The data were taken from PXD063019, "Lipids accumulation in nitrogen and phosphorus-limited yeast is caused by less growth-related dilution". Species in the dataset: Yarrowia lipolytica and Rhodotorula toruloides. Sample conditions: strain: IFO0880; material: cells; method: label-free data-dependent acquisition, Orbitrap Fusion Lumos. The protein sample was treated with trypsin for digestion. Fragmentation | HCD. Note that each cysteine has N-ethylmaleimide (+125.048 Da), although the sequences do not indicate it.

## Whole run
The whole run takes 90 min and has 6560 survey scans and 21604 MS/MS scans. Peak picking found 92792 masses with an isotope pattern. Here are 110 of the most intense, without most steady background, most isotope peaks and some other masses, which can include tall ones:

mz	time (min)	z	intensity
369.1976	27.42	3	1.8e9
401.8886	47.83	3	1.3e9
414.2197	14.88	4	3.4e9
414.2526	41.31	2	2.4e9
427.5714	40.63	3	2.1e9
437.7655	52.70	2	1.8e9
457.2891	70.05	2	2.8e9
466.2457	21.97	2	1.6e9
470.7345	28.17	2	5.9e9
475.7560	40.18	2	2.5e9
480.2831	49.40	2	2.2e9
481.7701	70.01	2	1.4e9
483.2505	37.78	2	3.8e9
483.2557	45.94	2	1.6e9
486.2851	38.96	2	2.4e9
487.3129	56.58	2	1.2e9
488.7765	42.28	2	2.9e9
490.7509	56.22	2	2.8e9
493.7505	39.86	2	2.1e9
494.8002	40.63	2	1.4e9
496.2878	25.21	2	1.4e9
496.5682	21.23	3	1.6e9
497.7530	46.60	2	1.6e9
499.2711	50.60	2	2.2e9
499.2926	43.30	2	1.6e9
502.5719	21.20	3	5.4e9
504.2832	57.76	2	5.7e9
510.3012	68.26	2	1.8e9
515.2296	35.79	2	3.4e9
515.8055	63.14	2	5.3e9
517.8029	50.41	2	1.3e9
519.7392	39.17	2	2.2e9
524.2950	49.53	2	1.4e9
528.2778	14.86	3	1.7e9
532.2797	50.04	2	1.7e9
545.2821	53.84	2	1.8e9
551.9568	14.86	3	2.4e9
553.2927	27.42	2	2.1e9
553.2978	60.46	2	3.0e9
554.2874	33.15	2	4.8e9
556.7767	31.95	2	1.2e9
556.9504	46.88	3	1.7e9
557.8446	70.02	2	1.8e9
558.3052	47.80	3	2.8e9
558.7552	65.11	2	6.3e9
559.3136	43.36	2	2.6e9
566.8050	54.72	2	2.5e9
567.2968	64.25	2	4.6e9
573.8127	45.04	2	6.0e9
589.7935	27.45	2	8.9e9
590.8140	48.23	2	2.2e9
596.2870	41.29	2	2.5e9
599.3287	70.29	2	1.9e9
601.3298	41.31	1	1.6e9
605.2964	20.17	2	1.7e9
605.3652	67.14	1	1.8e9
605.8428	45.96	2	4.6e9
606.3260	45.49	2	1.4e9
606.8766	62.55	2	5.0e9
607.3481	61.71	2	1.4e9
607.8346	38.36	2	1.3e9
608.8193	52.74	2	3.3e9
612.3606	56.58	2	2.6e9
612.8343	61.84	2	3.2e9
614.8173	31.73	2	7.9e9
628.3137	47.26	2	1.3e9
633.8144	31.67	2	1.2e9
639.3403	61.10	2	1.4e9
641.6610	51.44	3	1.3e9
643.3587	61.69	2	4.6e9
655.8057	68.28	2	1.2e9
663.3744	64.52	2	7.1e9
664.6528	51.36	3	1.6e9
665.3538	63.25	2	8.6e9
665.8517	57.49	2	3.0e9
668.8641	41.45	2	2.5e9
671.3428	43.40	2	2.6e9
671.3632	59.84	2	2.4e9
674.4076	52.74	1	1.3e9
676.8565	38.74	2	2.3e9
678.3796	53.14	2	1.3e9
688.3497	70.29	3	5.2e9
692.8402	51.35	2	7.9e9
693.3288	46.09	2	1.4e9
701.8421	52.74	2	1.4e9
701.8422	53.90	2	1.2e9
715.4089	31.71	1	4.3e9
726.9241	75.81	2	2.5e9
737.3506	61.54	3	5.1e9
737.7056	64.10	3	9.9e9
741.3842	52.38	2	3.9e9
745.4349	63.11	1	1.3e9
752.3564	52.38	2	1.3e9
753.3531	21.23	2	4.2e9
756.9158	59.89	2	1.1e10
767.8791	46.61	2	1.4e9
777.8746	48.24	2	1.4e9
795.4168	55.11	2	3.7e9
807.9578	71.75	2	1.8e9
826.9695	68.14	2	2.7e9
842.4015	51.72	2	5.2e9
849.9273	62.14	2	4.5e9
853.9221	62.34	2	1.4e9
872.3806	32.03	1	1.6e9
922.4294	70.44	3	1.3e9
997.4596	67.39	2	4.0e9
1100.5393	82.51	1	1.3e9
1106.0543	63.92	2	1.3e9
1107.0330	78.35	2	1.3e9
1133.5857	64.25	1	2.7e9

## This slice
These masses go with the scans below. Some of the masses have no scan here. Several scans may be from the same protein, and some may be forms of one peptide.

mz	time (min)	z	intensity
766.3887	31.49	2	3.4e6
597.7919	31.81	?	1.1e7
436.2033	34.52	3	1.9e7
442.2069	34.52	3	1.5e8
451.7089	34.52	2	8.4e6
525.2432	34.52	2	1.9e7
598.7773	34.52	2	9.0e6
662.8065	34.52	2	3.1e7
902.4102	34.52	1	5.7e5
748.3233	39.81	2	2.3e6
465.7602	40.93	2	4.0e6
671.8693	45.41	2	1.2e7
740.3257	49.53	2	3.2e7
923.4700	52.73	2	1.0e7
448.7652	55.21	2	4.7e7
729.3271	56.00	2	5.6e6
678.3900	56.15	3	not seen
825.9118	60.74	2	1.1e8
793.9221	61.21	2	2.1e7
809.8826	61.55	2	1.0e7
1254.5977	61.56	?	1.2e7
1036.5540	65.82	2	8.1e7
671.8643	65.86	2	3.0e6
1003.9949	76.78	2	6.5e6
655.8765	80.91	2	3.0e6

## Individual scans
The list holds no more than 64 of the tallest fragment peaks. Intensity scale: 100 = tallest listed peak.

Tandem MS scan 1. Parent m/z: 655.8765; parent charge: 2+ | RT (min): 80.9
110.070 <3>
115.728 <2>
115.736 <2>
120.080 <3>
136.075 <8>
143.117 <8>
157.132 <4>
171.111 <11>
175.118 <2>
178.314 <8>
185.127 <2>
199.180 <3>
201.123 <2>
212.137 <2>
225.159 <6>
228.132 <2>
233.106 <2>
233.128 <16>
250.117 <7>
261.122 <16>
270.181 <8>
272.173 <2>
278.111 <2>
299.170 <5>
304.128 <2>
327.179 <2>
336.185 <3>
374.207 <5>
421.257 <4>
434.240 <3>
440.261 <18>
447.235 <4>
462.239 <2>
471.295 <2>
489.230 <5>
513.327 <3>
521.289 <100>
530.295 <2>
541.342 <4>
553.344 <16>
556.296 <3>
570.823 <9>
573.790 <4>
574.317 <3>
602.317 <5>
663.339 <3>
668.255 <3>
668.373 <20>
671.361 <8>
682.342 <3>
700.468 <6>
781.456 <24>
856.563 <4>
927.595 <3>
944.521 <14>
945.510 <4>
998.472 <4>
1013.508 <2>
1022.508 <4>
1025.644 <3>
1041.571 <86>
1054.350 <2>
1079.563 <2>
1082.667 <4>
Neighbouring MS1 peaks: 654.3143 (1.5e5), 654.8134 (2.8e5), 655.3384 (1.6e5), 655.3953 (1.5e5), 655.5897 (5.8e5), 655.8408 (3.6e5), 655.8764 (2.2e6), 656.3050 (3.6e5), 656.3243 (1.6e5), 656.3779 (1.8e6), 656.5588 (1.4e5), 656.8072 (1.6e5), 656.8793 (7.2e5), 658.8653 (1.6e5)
Explained peaks: y9++ = 521.289, y9 = 1041.571, y7 = 781.456, y6 = 668.373, y4 = 440.261, PY-CO internal = 233.128, PY internal = 261.122, y5 = 553.344, y8 = 944.521, b2 = 171.111, y10++ = 570.823, b3 = 270.181, imm Y = 136.075, a2 = 143.117, PYID internal = 489.230, PYIDL internal = 602.317, PYI internal = 374.207, y1 = 175.118, b5 = 530.295, y2 = 272.173
Peptide: GLVPYIDLPAPR - 99%
Source protein: Proteophosphoglycan 5 (AAT19DRAFT_15364, A0A2T0A719)

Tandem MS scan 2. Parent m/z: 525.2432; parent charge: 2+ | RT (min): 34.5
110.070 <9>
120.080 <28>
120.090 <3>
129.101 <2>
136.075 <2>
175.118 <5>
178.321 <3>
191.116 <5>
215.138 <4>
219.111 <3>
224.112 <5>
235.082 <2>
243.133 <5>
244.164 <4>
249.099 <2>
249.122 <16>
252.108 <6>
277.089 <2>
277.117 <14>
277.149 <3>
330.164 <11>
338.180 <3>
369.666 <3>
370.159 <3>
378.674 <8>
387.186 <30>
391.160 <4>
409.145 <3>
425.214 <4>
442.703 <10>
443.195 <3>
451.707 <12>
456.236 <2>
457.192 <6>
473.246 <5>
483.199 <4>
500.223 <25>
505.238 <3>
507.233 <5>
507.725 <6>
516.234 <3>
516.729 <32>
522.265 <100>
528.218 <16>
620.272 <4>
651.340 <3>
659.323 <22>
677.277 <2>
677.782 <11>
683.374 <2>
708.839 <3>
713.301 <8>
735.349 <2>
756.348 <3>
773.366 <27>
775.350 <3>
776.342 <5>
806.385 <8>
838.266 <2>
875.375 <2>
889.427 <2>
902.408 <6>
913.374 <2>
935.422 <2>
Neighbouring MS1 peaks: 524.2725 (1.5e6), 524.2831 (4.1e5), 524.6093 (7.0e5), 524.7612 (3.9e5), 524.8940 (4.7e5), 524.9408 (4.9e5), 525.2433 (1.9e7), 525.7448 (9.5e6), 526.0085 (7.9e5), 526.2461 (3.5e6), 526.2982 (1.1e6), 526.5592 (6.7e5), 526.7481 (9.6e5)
Explained peaks: y4 = 522.265, precursor-NH3++ = 516.729, y6++ = 387.186, imm F = 120.080, y6 = 773.366, a4 = 500.223, y5 = 659.323, a2 = 249.122, b4 = 528.218, b2 = 277.117, y7++ = 451.707, y5++ = 330.164, y7-H2O++ = 442.703, imm H = 110.070, y6-NH3++ = 378.674, NH internal = 252.108, y7 = 902.408, y1 = 175.118, NH-CO internal = 224.112, b3 = 391.160, y3 = 425.214, y7-NH3++ = 443.195, precursor-H2O++ = 516.234, y4-NH3 = 505.238, y2 = 338.180, imm Y = 136.075
Peptide: FENHPSYR - 99%
Source protein: Vacuolar protein sorting-associated protein 1 (FGENESH: predicted gene_7.143, A0A0K3CH27)

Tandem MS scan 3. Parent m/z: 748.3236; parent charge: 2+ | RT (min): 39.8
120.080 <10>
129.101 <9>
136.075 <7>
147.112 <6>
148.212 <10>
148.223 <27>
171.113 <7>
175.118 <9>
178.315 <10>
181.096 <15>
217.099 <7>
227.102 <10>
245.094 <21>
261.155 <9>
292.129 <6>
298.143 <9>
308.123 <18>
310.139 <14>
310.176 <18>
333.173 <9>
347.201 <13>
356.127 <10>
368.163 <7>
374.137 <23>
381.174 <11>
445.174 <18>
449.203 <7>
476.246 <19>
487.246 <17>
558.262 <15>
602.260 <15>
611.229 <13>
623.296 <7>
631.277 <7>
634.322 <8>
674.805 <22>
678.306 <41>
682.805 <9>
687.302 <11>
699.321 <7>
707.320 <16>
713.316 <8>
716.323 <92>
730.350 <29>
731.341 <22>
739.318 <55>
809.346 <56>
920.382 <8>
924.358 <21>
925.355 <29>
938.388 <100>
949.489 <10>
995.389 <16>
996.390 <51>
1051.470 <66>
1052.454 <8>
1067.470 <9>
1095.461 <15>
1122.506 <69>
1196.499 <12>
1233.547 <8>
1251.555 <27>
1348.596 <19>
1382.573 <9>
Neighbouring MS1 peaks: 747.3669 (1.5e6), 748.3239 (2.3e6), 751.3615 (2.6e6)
Explained peaks: y8 = 938.388, precursor-CH4SO++ = 716.323, y10 = 1122.506, y9 = 1051.470, y7 = 809.346, precursor-H2O++ = 739.318, y6 = 678.306, y11 = 1251.555, b3 = 374.137, y12++ = 674.805, b2 = 245.094, y4 = 476.246, y12 = 1348.596, b4 = 445.174, b5 = 558.262, b2-CH4SO = 181.096, b3-CH4SO = 310.139, y3 = 347.201, b4-CH4SO = 381.174, b6 = 687.302, PE internal = 227.102, b3-H2O = 356.127, y1 = 175.118, y8-H2O = 920.382, y11-H2O = 1233.547, a2 = 217.099
Peptide: M[Oxidation]PEALEMSDEATR - 99%
Source protein: Translation initiation factor eIF2B subunit alpha (FGENESH: predicted gene_7.448, A0A0K3CHT7)

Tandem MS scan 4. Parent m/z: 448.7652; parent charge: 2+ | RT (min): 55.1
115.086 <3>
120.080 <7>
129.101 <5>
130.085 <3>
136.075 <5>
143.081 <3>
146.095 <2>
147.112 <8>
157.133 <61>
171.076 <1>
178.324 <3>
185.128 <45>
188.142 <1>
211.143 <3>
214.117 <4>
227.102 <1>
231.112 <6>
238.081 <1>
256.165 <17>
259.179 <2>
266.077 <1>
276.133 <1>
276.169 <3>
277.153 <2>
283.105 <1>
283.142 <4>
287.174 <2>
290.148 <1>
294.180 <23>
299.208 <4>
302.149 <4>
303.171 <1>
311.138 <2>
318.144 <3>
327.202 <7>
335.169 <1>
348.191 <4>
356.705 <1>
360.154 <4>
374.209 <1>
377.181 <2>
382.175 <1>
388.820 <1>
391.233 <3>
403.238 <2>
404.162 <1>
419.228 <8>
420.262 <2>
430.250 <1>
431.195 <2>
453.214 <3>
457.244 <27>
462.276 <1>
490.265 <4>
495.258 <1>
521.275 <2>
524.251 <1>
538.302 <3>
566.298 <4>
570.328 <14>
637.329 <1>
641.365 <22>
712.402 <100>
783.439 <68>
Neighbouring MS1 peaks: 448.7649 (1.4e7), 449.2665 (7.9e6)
Explained peaks: y6 = 712.402, y7 = 783.439, a2 = 157.133, b2 = 185.128, y3 = 457.244, y2 = 294.180, y5 = 641.365, b3 = 256.165, y4 = 570.328, y1 = 147.112, AAIY internal = 419.228, imm F = 120.080, b4 = 327.202, y1-H2O = 129.101, imm Y = 136.075, a4 = 299.208, YF-CO internal = 283.142, AAA internal = 214.117, y6-NH3++ = 348.191, AA internal = 143.081, AA-CO internal = 115.086, y1-NH3 = 130.085, y2-H2O = 276.169, y2-NH3 = 277.153, YF internal = 311.138, y6++ = 356.705, AIYF internal = 495.258
Peptide: LAAAIYFK - 99%
Source protein: RHTO0S03e05864g1_1 (RHTO0S_03e05864g, A0A061AM36)

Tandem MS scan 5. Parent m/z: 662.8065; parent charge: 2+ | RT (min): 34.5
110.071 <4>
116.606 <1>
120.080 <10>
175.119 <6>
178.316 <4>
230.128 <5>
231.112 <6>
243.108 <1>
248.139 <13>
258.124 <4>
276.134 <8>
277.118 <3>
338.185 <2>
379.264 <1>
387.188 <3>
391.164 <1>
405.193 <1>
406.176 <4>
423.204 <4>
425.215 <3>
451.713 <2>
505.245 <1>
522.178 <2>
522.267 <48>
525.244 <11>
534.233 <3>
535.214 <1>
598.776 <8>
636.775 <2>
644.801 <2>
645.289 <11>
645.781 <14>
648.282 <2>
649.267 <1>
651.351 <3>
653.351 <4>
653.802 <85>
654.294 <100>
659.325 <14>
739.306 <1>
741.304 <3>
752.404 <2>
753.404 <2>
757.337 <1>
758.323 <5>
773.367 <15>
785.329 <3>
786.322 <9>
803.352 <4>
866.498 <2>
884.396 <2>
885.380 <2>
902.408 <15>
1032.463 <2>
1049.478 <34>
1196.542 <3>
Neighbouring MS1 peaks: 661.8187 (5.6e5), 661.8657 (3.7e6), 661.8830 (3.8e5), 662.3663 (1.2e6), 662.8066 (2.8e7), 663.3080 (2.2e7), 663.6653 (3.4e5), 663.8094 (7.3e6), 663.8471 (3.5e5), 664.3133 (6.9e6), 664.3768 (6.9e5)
Against scan 2, the neutral mass is about 275.13 Da heavier. The two peak together, so the shorter may have broken off the longer in the ion source. The peaks in common include that scan's y2, y3, y4, y5, y6, y6++, y7 and y7++. Shifted by that mass: scan 2's b4 to 803.352 (b6 here).
Explained peaks: precursor-NH3++ = 654.294, precursor-H2O++ = 653.802, y4 = 522.267, y8 = 1049.478, y7 = 902.408, y6 = 773.367, y5 = 659.325, a2 = 248.139, y8++ = 525.244, imm F = 120.080, b6-NH3 = 786.322, y9++ = 598.776, b2 = 276.134, y1 = 175.119, b2-H2O = 258.124, b3 = 423.204, b6 = 803.352, b3-NH3 = 406.176, imm H = 110.071, y9 = 1196.542, b6-H2O = 785.329, y3 = 425.215, y6++ = 387.188, FE internal = 277.118, b4-H2O = 534.233, y2 = 338.185, y7++ = 451.713, y7-NH3 = 885.380, b5-H2O = 648.282, y8-NH3 = 1032.463, y7-H2O = 884.396, y4-NH3 = 505.245, b3-H2O = 405.193, FEN internal = 391.164, b4-NH3 = 535.214, b5-NH3 = 649.267
Peptide: QFFENHPSYR - 99%
Source protein: Vacuolar protein sorting-associated protein 1 (FGENESH: predicted gene_7.143, A0A0K3CH27)

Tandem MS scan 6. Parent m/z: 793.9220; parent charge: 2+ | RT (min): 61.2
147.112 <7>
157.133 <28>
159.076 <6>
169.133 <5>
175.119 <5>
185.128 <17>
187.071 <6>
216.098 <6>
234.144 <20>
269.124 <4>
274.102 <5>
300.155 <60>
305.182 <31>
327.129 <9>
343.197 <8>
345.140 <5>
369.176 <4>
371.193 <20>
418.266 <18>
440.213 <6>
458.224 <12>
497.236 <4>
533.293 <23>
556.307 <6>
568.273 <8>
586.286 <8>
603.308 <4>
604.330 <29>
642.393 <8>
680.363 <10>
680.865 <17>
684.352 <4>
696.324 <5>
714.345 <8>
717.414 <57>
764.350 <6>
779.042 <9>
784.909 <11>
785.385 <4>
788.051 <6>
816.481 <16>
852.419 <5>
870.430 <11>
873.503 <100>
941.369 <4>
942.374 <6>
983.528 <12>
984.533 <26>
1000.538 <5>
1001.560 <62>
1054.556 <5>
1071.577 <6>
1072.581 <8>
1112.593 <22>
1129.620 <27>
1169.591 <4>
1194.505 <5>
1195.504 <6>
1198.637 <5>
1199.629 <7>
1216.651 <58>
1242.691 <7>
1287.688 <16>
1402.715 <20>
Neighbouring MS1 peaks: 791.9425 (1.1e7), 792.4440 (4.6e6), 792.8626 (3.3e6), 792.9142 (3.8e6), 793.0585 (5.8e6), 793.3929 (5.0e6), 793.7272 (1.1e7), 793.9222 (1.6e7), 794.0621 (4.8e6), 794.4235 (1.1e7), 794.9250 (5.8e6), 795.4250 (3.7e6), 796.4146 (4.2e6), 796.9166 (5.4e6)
Explained peaks: y9 = 873.503, y10 = 1001.560, b3 = 300.155, y12 = 1216.651, y7 = 717.414, y3 = 305.182, y6 = 604.330, a2 = 157.133, y11 = 1129.620, y10-NH3 = 984.533, y5 = 533.293, y11-NH3 = 1112.593, b4 = 371.193, y14 = 1402.715, y2 = 234.144, y4 = 418.266, b2 = 185.128, y13 = 1287.688, y8 = 816.481, b5 = 458.224, b9 = 870.430, precursor-H2O++ = 784.909, b6-H2O = 568.273, b6 = 586.286, b7 = 714.345, a4 = 343.197, y1 = 147.112, y12-NH3 = 1199.629, AS internal = 159.076, b5-H2O = 440.213, DA internal = 187.071, SQ internal = 216.098, y11-H2O++ = 556.307, b9-H2O = 852.419, DAS internal = 274.102, b11 = 1054.556, y12-H2O = 1198.637
Peptide: ALDASQQGVLADIASK - 99%
Source protein: RHTO0S03e05864g1_1 (RHTO0S_03e05864g, A0A061AM36)

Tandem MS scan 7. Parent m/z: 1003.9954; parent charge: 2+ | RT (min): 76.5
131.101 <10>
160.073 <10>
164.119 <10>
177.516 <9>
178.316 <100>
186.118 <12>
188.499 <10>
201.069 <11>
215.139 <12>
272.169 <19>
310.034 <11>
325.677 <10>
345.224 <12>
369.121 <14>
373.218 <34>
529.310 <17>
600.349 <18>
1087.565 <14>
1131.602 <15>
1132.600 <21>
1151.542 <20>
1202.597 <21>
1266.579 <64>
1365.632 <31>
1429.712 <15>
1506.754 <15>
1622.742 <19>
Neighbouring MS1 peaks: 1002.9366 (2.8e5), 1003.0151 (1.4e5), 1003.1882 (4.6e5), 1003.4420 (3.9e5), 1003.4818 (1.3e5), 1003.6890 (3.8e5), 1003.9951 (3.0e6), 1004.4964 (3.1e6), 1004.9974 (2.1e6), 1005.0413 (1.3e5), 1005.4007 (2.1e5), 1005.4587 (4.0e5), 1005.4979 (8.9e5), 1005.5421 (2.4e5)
Explained peaks: y11 = 1266.579, y3 = 373.218, y12 = 1365.632, y10 = 1151.542, y14 = 1622.742, y2 = 272.169, y6 = 600.349, y5 = 529.310, LT internal = 215.139
Peptide: GLTLEQVDQM[Oxidation]FEAGVTPR - 90%
Source protein: BY PROTMAP: gi|749841510|gb|KIJ16536.1| L-arabinose isomerase [Paxillus involutus ATCC 200175] (FGENESH: predicted gene_2.76, A0A0K3CCZ6)

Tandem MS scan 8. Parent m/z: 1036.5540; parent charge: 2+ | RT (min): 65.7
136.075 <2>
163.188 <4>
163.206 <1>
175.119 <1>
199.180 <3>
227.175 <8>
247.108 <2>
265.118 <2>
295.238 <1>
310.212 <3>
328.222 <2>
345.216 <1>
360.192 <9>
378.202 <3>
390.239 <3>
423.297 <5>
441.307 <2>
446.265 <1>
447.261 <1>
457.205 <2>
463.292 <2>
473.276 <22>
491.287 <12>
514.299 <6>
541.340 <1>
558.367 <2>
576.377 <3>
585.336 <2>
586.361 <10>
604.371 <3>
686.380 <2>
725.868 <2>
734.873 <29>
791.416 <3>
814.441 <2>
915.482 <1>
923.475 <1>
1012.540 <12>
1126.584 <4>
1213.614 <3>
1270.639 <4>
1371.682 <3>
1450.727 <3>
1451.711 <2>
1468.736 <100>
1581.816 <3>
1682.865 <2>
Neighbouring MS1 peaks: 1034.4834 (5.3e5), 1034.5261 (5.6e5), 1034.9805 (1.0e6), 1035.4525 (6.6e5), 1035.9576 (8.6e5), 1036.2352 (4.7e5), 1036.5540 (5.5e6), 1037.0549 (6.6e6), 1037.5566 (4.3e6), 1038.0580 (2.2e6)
Explained peaks: y15 = 1468.736, y15++ = 734.873, b4-H2O = 473.276, b4 = 491.287, y10 = 1012.540, b5-H2O = 586.361, LYT-H2O internal = 360.192, b2 = 227.175, y4 = 514.299, y13 = 1270.639, y11 = 1126.584, a2 = 199.180, b3 = 390.239, b5 = 604.371, y16++ = 791.416, a5 = 576.377, y15-H2O = 1450.727, LYT internal = 378.202, y16 = 1581.816, y14 = 1371.682, y12 = 1213.614, y15-H2O++ = 725.868, y5 = 585.336, y8 = 814.441, y6 = 686.380, YT-H2O internal = 247.108, a4 = 463.292, y15-NH3 = 1451.711, YT internal = 265.118, imm Y = 136.075, y17 = 1682.865, PTGSN internal = 457.205, y1 = 175.119, y9 = 915.482, y18++ = 923.475
Peptide: ILYTIPTGSNPTGATAPLER - 99%
Source protein: BY PROTMAP: gi|472587131|gb|EMS24630.1| kynurenine/2-aminoadipate aminotransferase [Rhodosporidium toruloides NP11] gi|647394683|emb|CDR35916.1| RHTO0S01e10088g1_1 [Rhodosporidium toruloides] (FGENESH: predicted gene_2.440, A0A0K3CA58)

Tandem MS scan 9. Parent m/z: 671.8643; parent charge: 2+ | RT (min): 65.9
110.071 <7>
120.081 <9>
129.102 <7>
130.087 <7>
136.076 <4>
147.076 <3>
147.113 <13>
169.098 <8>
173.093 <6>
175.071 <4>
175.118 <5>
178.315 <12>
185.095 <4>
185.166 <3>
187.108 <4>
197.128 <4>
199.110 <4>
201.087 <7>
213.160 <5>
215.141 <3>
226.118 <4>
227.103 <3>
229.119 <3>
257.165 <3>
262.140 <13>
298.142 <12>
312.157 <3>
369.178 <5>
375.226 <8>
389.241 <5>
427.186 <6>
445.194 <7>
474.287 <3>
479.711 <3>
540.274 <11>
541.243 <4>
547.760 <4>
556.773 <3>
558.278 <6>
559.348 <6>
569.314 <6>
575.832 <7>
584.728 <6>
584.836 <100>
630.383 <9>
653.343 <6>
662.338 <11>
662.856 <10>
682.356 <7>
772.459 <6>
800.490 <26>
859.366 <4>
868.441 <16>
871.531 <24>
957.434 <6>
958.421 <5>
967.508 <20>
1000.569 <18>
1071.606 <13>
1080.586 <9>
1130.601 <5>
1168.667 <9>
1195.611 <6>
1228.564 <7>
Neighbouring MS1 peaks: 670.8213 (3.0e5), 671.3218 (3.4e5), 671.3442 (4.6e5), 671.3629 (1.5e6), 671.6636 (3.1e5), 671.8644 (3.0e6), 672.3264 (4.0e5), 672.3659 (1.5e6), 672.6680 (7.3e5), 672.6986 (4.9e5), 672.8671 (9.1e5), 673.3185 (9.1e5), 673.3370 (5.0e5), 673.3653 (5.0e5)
Explained peaks: y12++ = 584.836, y8 = 800.490, y9 = 871.531, y10 = 1000.569, y11 = 1071.606, y1 = 147.113, PAE internal = 298.142, precursor-H2O++ = 662.856, y12 = 1168.667, y6 = 630.383, PA internal = 169.098, AE internal = 201.087, y1-H2O = 129.102, y1-NH3 = 130.087, y12-H2O++ = 575.832, y5 = 559.348, AE-CO internal = 173.093, PAEA internal = 369.178, VL internal = 213.160, y3 = 389.241, b2 = 175.071, VL-CO internal = 185.166, a2 = 147.076
Peptide: SSPAEAGLAAVLEK - 99%
Source protein: Autophagy-related protein 13 (FGENESH: predicted gene_6.489, A0A0K3CKG5)

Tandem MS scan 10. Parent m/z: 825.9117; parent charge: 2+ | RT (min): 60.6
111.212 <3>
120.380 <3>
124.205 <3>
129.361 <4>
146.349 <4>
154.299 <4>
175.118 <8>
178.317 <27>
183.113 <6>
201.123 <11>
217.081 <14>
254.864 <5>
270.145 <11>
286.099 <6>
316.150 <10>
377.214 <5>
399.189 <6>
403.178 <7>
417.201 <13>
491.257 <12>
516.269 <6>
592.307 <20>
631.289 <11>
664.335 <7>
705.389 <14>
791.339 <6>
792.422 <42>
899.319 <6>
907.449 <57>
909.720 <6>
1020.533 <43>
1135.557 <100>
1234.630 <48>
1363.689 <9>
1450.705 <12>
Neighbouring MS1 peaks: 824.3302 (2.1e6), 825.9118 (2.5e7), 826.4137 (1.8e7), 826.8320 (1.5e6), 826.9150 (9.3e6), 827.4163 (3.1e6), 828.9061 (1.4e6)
Explained peaks: y10 = 1135.557, y8 = 907.449, y11 = 1234.630, y9 = 1020.533, y7 = 792.422, y5 = 592.307, y6 = 705.389, SE internal = 217.081, b4 = 417.201, y13 = 1450.705, y4 = 491.257, b2 = 201.123, b6 = 631.289, b3-H2O = 270.145, SEV internal = 316.150, y12 = 1363.689, y1 = 175.118, b4-H2O = 399.189, b2-H2O = 183.113, b5 = 516.269, y3 = 377.214
Peptide: LSSEVDLDSLTNTTR - 99%
Source protein: RHTO0S03e05864g1_1 (RHTO0S_03e05864g, A0A061AM36)

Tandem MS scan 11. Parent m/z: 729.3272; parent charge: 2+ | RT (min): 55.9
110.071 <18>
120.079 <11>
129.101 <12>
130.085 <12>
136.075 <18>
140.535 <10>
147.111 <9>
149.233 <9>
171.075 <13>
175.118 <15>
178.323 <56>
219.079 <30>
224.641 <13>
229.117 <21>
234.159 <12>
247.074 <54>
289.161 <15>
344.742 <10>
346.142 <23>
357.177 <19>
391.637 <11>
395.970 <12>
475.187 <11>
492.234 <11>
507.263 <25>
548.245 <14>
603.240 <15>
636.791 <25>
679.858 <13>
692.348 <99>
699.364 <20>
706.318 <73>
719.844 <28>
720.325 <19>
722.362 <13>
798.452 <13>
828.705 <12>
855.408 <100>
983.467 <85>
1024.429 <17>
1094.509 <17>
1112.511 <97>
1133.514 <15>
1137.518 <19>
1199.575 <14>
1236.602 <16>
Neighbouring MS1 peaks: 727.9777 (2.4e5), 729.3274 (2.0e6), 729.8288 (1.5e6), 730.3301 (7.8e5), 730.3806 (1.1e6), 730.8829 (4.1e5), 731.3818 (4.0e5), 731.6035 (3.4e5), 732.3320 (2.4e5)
Explained peaks: y7 = 855.408, y6 = 692.348, y9 = 1112.511, y8 = 983.467, b2 = 247.074, a2 = 219.079, y4 = 507.263, b3 = 346.142, VE internal = 229.117, VEQ internal = 357.177, precursor-H2O++ = 720.325, imm Y = 136.075, y9-H2O = 1094.509, b5 = 603.240, y1 = 175.118, y2 = 289.161, y9-NH3++ = 548.245, y8++ = 492.234, b4 = 475.187, imm F = 120.079
Peptide: N[Deamidated]MVEQYGQFANR - 99%
Source protein: RHTO0S03e05864g1_1 (RHTO0S_03e05864g, A0A061AM36)

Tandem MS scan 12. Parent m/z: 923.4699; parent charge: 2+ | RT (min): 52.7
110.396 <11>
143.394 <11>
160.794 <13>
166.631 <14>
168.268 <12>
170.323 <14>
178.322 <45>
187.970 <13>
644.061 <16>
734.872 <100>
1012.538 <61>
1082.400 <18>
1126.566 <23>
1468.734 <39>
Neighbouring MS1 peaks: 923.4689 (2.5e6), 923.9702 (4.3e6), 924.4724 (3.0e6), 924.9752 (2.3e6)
Compared with scan 8, this peptide measures about 226.17 Da lighter. Recurring here: scan 8's y10, y11, y15 and y15++.
Explained peaks: y15++ = 734.872, y10 = 1012.538, y15 = 1468.734, y11 = 1126.566
Peptide: YTIPTGSNPTGATAPLER - 60%
Source protein: BY PROTMAP: gi|472587131|gb|EMS24630.1| kynurenine/2-aminoadipate aminotransferase [Rhodosporidium toruloides NP11] gi|647394683|emb|CDR35916.1| RHTO0S01e10088g1_1 [Rhodosporidium toruloides] (FGENESH: predicted gene_2.440, A0A0K3CA58), if the peptide is right

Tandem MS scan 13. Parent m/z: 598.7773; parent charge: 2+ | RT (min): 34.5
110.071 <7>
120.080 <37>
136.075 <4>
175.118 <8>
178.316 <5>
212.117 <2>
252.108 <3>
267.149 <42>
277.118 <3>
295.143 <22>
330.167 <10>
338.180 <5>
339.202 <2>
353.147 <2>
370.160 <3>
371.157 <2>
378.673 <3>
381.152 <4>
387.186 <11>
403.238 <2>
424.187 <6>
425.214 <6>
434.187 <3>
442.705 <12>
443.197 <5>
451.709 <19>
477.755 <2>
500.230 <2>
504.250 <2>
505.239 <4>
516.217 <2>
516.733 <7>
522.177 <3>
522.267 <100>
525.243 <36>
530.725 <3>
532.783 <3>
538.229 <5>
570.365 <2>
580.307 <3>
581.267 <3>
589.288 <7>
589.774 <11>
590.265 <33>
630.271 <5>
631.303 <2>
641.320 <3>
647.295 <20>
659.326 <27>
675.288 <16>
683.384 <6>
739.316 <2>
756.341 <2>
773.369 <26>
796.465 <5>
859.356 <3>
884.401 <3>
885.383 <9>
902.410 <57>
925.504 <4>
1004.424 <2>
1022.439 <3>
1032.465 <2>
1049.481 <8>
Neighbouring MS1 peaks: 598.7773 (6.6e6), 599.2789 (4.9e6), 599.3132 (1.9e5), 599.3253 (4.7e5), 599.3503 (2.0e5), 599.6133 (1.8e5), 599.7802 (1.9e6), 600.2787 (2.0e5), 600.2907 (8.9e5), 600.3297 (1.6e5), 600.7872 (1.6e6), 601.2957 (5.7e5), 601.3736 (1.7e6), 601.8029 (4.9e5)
Against scan 5, this peptide measures about 128.06 Da lighter. The two peak together, so the shorter may have broken off the longer in the ion source. Recurring here: scan 5's y4, y5, y6, y6++, y7, y7++, y8 and y8++. Moved by the same mass: scan 5's b3 to 295.143 (b2 here), b6 to 675.288 (b5 here).
Explained peaks: y4 = 522.267, y7 = 902.410, a2 = 267.149, imm F = 120.080, y8++ = 525.243, precursor-NH3++ = 590.265, y5 = 659.326, y6 = 773.369, b2 = 295.143, a5 = 647.295, y7++ = 451.709, b5 = 675.288, y7-H2O++ = 442.705, precursor-H2O++ = 589.774, y6++ = 387.186, y5++ = 330.167, y7-NH3 = 885.383, y8 = 1049.481, y1 = 175.118, y8-NH3++ = 516.733, imm H = 110.071, y3 = 425.214, b3 = 424.187, y7-NH3++ = 443.197, b4 = 538.229, y2 = 338.180, imm Y = 136.075, y4-NH3 = 505.239, ENH internal = 381.152, y7-H2O = 884.401, NH internal = 252.108, y5-H2O = 641.320, y6-NH3++ = 378.673, b8 = 1022.439, FE internal = 277.118, y6-NH3 = 756.341, b8-H2O = 1004.424
Peptide: FFENHPSYR - 99%
Source protein: Vacuolar protein sorting-associated protein 1 (FGENESH: predicted gene_7.143, A0A0K3CH27)

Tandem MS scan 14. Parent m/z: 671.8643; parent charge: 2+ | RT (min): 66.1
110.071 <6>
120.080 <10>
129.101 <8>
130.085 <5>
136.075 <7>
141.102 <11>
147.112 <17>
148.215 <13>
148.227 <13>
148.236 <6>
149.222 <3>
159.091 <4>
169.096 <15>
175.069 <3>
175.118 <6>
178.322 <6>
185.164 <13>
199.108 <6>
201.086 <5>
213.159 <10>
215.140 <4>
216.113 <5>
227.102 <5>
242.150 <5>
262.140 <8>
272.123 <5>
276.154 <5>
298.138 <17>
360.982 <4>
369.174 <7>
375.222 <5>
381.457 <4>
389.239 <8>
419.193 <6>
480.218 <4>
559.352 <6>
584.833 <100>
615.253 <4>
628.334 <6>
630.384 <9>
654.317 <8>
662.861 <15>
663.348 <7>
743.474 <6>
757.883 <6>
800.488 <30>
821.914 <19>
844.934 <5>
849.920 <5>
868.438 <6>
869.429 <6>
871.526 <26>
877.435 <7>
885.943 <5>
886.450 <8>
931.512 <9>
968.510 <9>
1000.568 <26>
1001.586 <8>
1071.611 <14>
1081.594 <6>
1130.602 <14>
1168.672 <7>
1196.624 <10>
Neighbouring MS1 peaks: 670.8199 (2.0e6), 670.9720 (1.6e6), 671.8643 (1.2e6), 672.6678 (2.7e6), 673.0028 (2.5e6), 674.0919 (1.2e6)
The same precursor as scan 9 and at about the same time. The peaks in common include that scan's y5, y6, y8, y9, y10, y11, y12 and y12++.
Explained peaks: y12++ = 584.833, y8 = 800.488, y9 = 871.526, y10 = 1000.568, y1 = 147.112, PAE internal = 298.138, precursor-H2O++ = 662.861, PA internal = 169.096, y11 = 1071.611, VL-CO internal = 185.164, PA-CO internal = 141.102, VL internal = 213.159, b13 = 1196.624, y6 = 630.384, y1-H2O = 129.101, y3 = 389.239, y12 = 1168.672, PAEA internal = 369.174, precursor-NH3++ = 663.348, y7 = 743.474, y5 = 559.352, AGL internal = 242.150, b3 = 272.123, y1-NH3 = 130.085, AE internal = 201.086, y2 = 276.154, b2 = 175.069
Peptide: SSPAEAGLAAVLEK - 99%
Source protein: Autophagy-related protein 13 (FGENESH: predicted gene_6.489, A0A0K3CKG5)

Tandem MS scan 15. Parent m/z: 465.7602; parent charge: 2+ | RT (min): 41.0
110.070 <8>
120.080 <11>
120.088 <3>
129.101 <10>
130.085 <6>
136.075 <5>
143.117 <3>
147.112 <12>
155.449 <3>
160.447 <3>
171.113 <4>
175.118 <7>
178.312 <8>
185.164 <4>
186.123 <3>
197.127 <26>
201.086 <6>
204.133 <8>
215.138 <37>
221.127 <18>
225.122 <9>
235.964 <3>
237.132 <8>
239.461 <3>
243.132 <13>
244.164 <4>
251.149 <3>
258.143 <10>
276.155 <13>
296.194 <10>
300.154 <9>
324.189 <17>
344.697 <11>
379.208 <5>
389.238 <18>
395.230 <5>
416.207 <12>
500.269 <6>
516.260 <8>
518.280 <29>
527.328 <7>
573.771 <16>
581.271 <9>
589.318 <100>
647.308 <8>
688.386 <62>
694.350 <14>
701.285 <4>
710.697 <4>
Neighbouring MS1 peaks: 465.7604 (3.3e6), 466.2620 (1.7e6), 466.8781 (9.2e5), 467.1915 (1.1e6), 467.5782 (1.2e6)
Explained peaks: y5 = 589.318, y6 = 688.386, a2 = 215.138, y4 = 518.280, y3 = 389.238, b3-H2O = 324.189, b2 = 243.132, y2 = 276.155, y1 = 147.112, y6++ = 344.697, y2-H2O = 258.143, y1-H2O = 129.101, b2-H2O = 225.122, VAE internal = 300.154, y1-NH3 = 130.085, AE internal = 201.086, y4-H2O = 500.269, b4-H2O = 395.230, VA internal = 171.113, VA-CO internal = 143.117
Peptide: ELVAEIEK - 99%
Source protein: RHTO0S03e05864g1_1 (RHTO0S_03e05864g, A0A061AM36)

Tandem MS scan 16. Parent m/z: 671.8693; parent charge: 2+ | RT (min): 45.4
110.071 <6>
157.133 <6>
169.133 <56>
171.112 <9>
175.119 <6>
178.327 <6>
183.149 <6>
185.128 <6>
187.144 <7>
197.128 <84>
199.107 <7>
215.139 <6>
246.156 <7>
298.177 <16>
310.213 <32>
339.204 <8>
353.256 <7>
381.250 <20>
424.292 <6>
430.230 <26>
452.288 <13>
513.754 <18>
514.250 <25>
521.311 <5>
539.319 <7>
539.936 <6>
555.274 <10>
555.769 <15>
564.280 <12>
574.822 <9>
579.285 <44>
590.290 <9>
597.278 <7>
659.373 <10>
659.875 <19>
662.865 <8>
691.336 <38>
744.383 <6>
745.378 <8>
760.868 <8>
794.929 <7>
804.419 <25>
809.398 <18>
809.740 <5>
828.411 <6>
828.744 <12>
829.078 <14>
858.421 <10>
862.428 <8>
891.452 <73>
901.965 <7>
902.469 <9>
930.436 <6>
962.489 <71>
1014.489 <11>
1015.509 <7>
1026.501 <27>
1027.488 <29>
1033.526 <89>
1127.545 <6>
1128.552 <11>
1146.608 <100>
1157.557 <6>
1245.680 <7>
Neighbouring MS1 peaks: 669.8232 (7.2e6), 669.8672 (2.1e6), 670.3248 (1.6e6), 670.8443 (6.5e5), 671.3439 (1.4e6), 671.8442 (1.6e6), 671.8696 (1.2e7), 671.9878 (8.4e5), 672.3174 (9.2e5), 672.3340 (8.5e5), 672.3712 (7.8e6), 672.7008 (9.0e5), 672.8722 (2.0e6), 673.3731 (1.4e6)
Explained peaks: y11 = 1146.608, y10 = 1033.526, b2 = 197.128, y8 = 891.452, y9 = 962.489, a2 = 169.133, y6 = 691.336, b3 = 310.213, ITTN internal = 430.230, y7 = 804.419, b4 = 381.250, b5 = 452.288, y5 = 590.290, precursor-H2O++ = 662.865, IT-CO internal = 187.144, y12 = 1245.680, a4 = 353.256, b6 = 539.319, y2 = 246.156, y10-H2O = 1015.509, IA-CO internal = 157.133, IT internal = 215.139, IA internal = 185.128, y1 = 175.119, a5 = 424.292, b6-H2O = 521.311
Peptide: PVIAASITTNEAR - 99%
Source protein: 13 kDa ribonucleoprotein-associated protein (AAT19DRAFT_15467, A0A2T0A7C2)

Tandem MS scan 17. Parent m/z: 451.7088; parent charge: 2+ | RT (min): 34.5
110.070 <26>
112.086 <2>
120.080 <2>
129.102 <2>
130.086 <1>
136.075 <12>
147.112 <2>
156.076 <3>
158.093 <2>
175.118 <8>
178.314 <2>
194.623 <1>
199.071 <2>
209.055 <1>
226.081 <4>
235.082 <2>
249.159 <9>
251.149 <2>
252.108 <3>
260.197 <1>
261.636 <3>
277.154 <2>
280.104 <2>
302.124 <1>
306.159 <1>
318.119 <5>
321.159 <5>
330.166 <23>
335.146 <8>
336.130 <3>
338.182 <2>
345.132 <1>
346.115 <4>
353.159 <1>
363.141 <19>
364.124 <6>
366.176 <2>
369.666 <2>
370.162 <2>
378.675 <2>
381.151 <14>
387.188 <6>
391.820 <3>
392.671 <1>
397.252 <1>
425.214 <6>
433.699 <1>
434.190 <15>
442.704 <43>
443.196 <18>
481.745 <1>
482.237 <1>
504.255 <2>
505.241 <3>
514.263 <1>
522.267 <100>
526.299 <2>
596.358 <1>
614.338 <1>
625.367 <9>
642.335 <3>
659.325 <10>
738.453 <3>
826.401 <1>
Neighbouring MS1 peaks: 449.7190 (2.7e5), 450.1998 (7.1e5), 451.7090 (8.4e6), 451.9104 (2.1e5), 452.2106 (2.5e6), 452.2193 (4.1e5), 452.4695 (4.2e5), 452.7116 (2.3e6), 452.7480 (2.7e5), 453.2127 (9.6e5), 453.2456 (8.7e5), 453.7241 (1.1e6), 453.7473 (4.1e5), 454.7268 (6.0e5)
Compared with scan 2, this peptide measures about 147.07 Da lighter. The two peak together, so the shorter may have broken off the longer in the ion source. The peaks in common include scan 2's y1, y2, y3, y4, y5, y5++ and y6++. Shifted by that mass: scan 2's b4 to 381.151 (b3 here).
Explained peaks: y4 = 522.267, precursor-H2O++ = 442.704, imm H = 110.070, y5++ = 330.166, b3-H2O = 363.141, precursor-NH3++ = 443.196, b3 = 381.151, imm Y = 136.075, y5 = 659.325, y1 = 175.118, b3-NH3 = 364.124, y6++ = 387.188, y3 = 425.214, y2-NH3 = 321.159, b2-H2O = 226.081, y4-NH3 = 505.241, y4++ = 261.636, NH internal = 252.108, y4-H2O = 504.255, y2 = 338.182, y1-NH3 = 158.093, y6-NH3++ = 378.675, imm R-NH3 = 112.086, a3 = 353.159
Peptide: ENHPSYR - 99%
Source protein: Vacuolar protein sorting-associated protein 1 (FGENESH: predicted gene_7.143, A0A0K3CH27)

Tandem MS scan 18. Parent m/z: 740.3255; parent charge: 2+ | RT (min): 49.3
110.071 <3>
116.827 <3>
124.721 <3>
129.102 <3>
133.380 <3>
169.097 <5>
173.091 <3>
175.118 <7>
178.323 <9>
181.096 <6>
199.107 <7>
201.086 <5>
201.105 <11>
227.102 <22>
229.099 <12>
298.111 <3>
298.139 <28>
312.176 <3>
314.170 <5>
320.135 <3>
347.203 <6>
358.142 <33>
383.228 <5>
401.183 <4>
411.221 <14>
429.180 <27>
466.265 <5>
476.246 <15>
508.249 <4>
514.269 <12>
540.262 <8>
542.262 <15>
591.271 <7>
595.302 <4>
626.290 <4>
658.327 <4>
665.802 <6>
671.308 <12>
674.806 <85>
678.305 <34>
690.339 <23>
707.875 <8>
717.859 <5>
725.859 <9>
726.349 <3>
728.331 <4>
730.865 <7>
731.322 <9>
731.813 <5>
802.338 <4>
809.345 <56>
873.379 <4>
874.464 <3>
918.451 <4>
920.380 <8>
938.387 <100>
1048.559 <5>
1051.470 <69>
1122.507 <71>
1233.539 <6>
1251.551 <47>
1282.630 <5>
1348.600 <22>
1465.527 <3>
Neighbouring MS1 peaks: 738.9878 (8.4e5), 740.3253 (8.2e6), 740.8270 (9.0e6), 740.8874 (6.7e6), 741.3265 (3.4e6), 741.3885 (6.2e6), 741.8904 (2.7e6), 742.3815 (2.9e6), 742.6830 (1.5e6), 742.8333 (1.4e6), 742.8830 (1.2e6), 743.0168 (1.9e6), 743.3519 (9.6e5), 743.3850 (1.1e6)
Relative to scan 3, the neutral mass is about 16.00 Da lighter. Shared peaks include that scan's y6, y7, y8, y9, y10, y11, y12 and y12++. Shifted by that mass: that scan's b2 to 229.099, b3 to 358.142, b4 to 429.180, b5 to 542.262, b6 to 671.308.
Explained peaks: y8 = 938.387, y12++ = 674.806, y10 = 1122.507, y9 = 1051.470, y7 = 809.345, y11 = 1251.551, y6 = 678.305, b3 = 358.142, PEA internal = 298.139, b4 = 429.180, y12 = 1348.600, PE internal = 227.102, y4 = 476.246, b5 = 542.262, PEAL internal = 411.221, b6 = 671.308, a5 = 514.269, b2 = 229.099, a2 = 201.105, precursor-H2O++ = 731.322, y8-H2O = 920.380, PEALE internal = 540.262, y1 = 175.118, y5 = 591.271, PE-CO internal = 199.107, y11-H2O = 1233.539, y12-H2O++ = 665.802, y3 = 347.203, precursor-NH3++ = 731.813, EA internal = 201.086, EAL internal = 314.170, a4 = 401.183, b7 = 802.338, AT internal = 173.091
Peptide: MPEALEMSDEATR - 99%
Source protein: Translation initiation factor eIF2B subunit alpha (FGENESH: predicted gene_7.448, A0A0K3CHT7)

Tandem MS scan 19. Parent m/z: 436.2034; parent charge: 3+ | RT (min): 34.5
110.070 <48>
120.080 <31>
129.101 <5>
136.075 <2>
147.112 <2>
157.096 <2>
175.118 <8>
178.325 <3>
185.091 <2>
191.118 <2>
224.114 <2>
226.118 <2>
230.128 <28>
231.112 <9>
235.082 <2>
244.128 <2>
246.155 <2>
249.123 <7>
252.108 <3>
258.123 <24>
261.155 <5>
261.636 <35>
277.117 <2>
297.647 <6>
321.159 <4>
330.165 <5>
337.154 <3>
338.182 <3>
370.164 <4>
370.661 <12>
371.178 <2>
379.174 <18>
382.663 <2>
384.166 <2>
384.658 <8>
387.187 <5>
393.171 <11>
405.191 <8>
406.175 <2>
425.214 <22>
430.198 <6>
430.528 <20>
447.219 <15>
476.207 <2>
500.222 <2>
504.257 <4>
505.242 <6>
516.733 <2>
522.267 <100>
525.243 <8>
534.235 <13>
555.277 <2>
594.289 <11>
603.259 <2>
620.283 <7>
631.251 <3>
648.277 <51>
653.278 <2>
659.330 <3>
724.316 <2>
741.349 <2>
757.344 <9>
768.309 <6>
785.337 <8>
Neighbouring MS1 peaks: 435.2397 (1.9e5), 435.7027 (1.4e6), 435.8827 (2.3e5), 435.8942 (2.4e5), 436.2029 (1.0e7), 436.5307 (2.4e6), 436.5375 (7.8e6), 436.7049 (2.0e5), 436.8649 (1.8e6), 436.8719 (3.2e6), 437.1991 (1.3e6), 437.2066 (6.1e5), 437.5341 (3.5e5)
Compared with scan 5, the neutral mass is about 18.01 Da lighter. The peaks in common include that scan's y1, y2, y3, y4, y5 and y6++. Moved by the same mass: scan 5's b6 to 785.337.
Explained peaks: y4 = 522.267, b5 = 648.277, imm H = 110.070, y4++ = 261.636, imm F = 120.080, b2-H2O = 258.123, y3 = 425.214, precursor-NH3+++ = 430.528, b4 = 534.235, b6++ = 393.171, a6 = 757.344, b3-H2O = 405.191, b6 = 785.337, y1 = 175.118, b6-NH3++ = 384.658, a5 = 620.283, precursor-H2O+++ = 430.198, y4-NH3 = 505.242, b6-NH3 = 768.309, y6++ = 387.187, y5++ = 330.165, y4-H2O = 504.257, y2-NH3 = 321.159, NH internal = 252.108, y2 = 338.182, y5 = 659.330, b5-NH3 = 631.251, b6-H2O++ = 384.166, NH-CO internal = 224.114, b8-H2O++ = 476.207, b3-NH3 = 406.175, imm Y = 136.075, PS-CO internal = 157.096, PS internal = 185.091
Peptide: QFFE[Dehydrated]NHPSYR - 75%
Source protein: Vacuolar protein sorting-associated protein 1 (FGENESH: predicted gene_7.143, A0A0K3CH27), if the peptide is right

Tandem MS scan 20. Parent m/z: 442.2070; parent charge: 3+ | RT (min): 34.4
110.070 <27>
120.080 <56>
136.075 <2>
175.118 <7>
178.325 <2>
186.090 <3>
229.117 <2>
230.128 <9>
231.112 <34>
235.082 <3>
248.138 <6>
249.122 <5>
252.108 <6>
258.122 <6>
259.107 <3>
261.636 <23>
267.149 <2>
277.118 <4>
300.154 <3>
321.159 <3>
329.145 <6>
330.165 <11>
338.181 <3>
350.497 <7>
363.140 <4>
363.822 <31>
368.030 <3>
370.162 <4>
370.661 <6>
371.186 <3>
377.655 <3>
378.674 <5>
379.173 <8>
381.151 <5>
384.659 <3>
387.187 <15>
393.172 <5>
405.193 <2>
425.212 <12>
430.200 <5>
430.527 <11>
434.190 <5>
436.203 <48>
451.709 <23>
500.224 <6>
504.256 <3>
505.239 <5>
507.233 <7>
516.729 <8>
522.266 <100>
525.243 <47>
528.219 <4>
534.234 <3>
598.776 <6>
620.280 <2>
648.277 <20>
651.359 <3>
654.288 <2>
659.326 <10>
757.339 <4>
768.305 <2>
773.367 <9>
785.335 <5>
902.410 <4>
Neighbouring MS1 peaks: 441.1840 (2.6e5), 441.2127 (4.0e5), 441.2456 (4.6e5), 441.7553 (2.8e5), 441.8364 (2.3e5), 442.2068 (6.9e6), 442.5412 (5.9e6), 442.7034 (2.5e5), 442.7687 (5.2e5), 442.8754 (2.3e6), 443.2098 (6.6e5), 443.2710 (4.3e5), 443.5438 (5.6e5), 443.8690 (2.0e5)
The same neutral mass as scan 5, in a different charge state and at about the same time. The peaks in common include scan 5's y4, y5, y6, y6++, y7, y7++, y8++ and y9++.
Explained peaks: y4 = 522.266, imm F = 120.080, precursor-H2O+++ = 436.203, y8++ = 525.243, imm H = 110.070, y4++ = 261.636, y7++ = 451.709, b5-H2O = 648.277, y6++ = 387.187, y3 = 425.212, y5++ = 330.165, y5 = 659.326, y6 = 773.367, y8-NH3++ = 516.729, y1 = 175.118, y8+++ = 350.497, a2 = 248.138, NH internal = 252.108, b2-H2O = 258.122, y9++ = 598.776, y6-NH3++ = 378.674, b6-H2O++ = 393.172, ENH internal = 381.151, y4-NH3 = 505.239, FE-CO internal = 249.122, b6-H2O = 785.335, ENH-H2O internal = 363.140, FE internal = 277.118, y7 = 902.410, FENH internal = 528.219, b4-H2O = 534.234, y2-NH3 = 321.159, b2-NH3 = 259.107, y2 = 338.181, y4-H2O = 504.256, b3-H2O = 405.193, imm Y = 136.075
Peptide: QFFENHPSYR - 99%
Source protein: Vacuolar protein sorting-associated protein 1 (FGENESH: predicted gene_7.143, A0A0K3CH27)

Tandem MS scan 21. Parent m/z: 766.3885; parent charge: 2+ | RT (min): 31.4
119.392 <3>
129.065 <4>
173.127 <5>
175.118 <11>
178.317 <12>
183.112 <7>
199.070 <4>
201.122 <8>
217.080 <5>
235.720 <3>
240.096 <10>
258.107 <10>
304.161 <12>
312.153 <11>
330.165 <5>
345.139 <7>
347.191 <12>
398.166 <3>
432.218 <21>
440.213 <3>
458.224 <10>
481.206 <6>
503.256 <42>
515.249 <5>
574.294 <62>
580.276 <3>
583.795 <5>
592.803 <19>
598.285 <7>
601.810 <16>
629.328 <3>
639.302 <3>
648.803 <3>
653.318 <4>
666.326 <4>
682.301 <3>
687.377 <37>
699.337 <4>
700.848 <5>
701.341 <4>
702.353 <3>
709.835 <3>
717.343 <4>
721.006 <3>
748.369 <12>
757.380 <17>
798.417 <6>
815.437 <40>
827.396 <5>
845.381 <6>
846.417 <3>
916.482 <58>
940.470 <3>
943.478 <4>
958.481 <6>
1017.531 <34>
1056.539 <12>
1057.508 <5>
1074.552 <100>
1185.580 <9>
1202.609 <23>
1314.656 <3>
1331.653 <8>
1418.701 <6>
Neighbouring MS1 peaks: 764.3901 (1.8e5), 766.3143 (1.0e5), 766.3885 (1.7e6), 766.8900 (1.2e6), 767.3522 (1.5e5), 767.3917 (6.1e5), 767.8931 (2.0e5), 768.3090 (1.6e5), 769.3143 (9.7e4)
Explained peaks: y10 = 1074.552, y5 = 574.294, y8 = 916.482, y4 = 503.256, y7 = 815.437, y6 = 687.377, y9 = 1017.531, y11 = 1202.609, y3 = 432.218, y11-H2O++ = 592.803, precursor-H2O++ = 757.380, y11++ = 601.810, y10-H2O = 1056.539, y2 = 304.161, b3-H2O = 312.153, y1 = 175.118, EQ-H2O internal = 240.096, EQ internal = 258.107, b4 = 458.224, y11-NH3 = 1185.580, b2 = 201.122, y12 = 1331.653, b2-H2O = 183.112, b6-H2O = 598.285, SEQ internal = 345.139, b9 = 958.481, y7-NH3 = 798.417, b8-H2O = 827.396, b5 = 515.249, a2 = 173.127, SE internal = 217.080, y13-H2O++ = 700.848, b3 = 330.165, b7-H2O = 699.337, SE-H2O internal = 199.070, y12++ = 666.326, y13-NH3++ = 701.341, b7 = 717.343, b9-H2O = 940.470, b4-H2O = 440.213
Peptide: LSEQGTTQLAAQER - 99%
Source protein: BY PROTMAP: gi|472585291|gb|EMS22845.1| WW/Rsp5/WWP domain containing protein [Rhodosporidium toruloides NP11] gi|647399599|emb|CDR44492.1| RHTO0S09e04896g1_1 [Rhodosporidium toruloides] (FGENESH: predicted gene_11.145, A0A0K3CLI2)

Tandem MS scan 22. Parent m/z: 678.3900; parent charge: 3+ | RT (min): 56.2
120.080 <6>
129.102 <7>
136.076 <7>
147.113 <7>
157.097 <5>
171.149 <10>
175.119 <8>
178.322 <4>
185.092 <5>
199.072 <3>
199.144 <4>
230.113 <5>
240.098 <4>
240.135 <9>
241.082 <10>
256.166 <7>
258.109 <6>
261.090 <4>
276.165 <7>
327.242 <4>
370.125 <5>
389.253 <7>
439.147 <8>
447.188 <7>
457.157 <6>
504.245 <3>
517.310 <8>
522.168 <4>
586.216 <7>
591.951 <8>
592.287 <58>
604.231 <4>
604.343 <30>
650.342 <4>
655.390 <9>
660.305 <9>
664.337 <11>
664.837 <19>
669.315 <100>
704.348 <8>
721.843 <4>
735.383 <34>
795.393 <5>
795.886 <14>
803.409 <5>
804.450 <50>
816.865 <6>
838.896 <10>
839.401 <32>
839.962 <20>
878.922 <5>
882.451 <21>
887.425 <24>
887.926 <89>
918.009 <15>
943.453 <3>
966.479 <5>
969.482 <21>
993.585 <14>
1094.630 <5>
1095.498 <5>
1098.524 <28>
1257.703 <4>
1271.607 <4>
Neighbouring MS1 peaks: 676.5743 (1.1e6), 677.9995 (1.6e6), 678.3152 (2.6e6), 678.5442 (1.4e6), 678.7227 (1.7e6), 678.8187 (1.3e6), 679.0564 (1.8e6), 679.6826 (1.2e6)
Explained peaks: y15++ = 804.450, y16++ = 839.962, y18++ = 918.009, y9 = 993.585, a2 = 171.149, y6 = 655.390, b3 = 256.166, imm Y = 136.076, y1-H2O = 129.102, y1 = 147.113, y10 = 1094.630, b2 = 199.144, y11 = 1257.703
Peptide: VVGVAPGPVYTPLQPASRPK - 90%
Source protein: RHTO0S10e05050g1_1 (RHTO0S_10e05050g, A0A061BDR4)
Further peaks fit a co-eluting peptide: QEESFMSQLTR (2+), giving y1 = 175.119, b2 = 258.109, y2 = 276.165, y3 = 389.253, y4 = 517.310, y5 = 604.343, y6 = 735.383, y7 = 882.451, y8 = 969.482, y9 = 1098.524

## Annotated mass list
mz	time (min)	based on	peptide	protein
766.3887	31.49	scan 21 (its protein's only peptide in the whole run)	LSEQGTTQLAAQER	BY PROTMAP: gi|472585291|gb|EMS22845.1| WW/Rsp5/WWP domain containing protein [Rhodosporidium toruloides NP11] gi|647399599|emb|CDR44492.1| RHTO0S09e04896g1_1 [Rhodosporidium toruloides] (A0A0K3CLI2) (rests on one peptide)
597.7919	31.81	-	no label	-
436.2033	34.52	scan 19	QFFE[Dehydrated]NHPSYR (uncertain)	Vacuolar protein sorting-associated protein 1 (A0A0K3CH27), if the peptide is right
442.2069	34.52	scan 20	QFFENHPSYR	Vacuolar protein sorting-associated protein 1 (A0A0K3CH27)
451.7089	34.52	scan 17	ENHPSYR	Vacuolar protein sorting-associated protein 1 (A0A0K3CH27)
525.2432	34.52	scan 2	FENHPSYR	Vacuolar protein sorting-associated protein 1 (A0A0K3CH27)
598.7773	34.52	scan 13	FFENHPSYR	Vacuolar protein sorting-associated protein 1 (A0A0K3CH27)
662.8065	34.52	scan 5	QFFENHPSYR	Vacuolar protein sorting-associated protein 1 (A0A0K3CH27)
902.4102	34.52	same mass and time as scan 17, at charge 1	ENHPSYR	Vacuolar protein sorting-associated protein 1 (A0A0K3CH27)
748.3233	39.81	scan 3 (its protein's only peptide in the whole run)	M[Oxidation]PEALEMSDEATR	Translation initiation factor eIF2B subunit alpha (A0A0K3CHT7) (rests on one peptide)
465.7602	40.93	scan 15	ELVAEIEK	RHTO0S03e05864g1_1 (A0A061AM36)
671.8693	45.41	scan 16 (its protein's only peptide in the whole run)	PVIAASITTNEAR	13 kDa ribonucleoprotein-associated protein (A0A2T0A7C2) (rests on one peptide)
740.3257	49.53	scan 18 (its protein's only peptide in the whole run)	MPEALEMSDEATR	Translation initiation factor eIF2B subunit alpha (A0A0K3CHT7) (rests on one peptide)
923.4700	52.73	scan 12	YTIPTGSNPTGATAPLER (uncertain)	BY PROTMAP: gi|472587131|gb|EMS24630.1| kynurenine/2-aminoadipate aminotransferase [Rhodosporidium toruloides NP11] gi|647394683|emb|CDR35916.1| RHTO0S01e10088g1_1 [Rhodosporidium toruloides] (A0A0K3CA58), if the peptide is right
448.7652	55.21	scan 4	LAAAIYFK	RHTO0S03e05864g1_1 (A0A061AM36)
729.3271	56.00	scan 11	N[Deamidated]MVEQYGQFANR	RHTO0S03e05864g1_1 (A0A061AM36)
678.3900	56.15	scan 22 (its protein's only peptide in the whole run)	VVGVAPGPVYTPLQPASRPK	RHTO0S10e05050g1_1 (A0A061BDR4) (rests on one peptide)
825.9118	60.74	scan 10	LSSEVDLDSLTNTTR	RHTO0S03e05864g1_1 (A0A061AM36)
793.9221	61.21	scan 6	ALDASQQGVLADIASK	RHTO0S03e05864g1_1 (A0A061AM36)
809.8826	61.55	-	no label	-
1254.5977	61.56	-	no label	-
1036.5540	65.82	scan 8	ILYTIPTGSNPTGATAPLER	BY PROTMAP: gi|472587131|gb|EMS24630.1| kynurenine/2-aminoadipate aminotransferase [Rhodosporidium toruloides NP11] gi|647394683|emb|CDR35916.1| RHTO0S01e10088g1_1 [Rhodosporidium toruloides] (A0A0K3CA58)
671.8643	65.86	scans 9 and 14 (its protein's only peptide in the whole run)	SSPAEAGLAAVLEK	Autophagy-related protein 13 (A0A0K3CKG5) (rests on one peptide)
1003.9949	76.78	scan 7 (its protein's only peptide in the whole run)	GLTLEQVDQM[Oxidation]FEAGVTPR	BY PROTMAP: gi|749841510|gb|KIJ16536.1| L-arabinose isomerase [Paxillus involutus ATCC 200175] (A0A0K3CCZ6) (rests on one peptide)
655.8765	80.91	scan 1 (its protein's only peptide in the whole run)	GLVPYIDLPAPR	Proteophosphoglycan 5 (A0A2T0A719) (rests on one peptide)

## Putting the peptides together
- Scans 2, 5, 13, 17 and 20: 4 peptides of Vacuolar protein sorting-associated protein 1 (FGENESH: predicted gene_7.143, A0A0K3CH27). These scans cover residues 279-288 of its 702 residues. Scan 19 may belong here too.
- Scans 4, 6, 10, 11 and 15: 5 peptides of RHTO0S03e05864g1_1 (RHTO0S_03e05864g, A0A061AM36). These scans cover residues 57-64, 310-321, 585-599, 672-679 and 1038-1053 of its 1078 residues.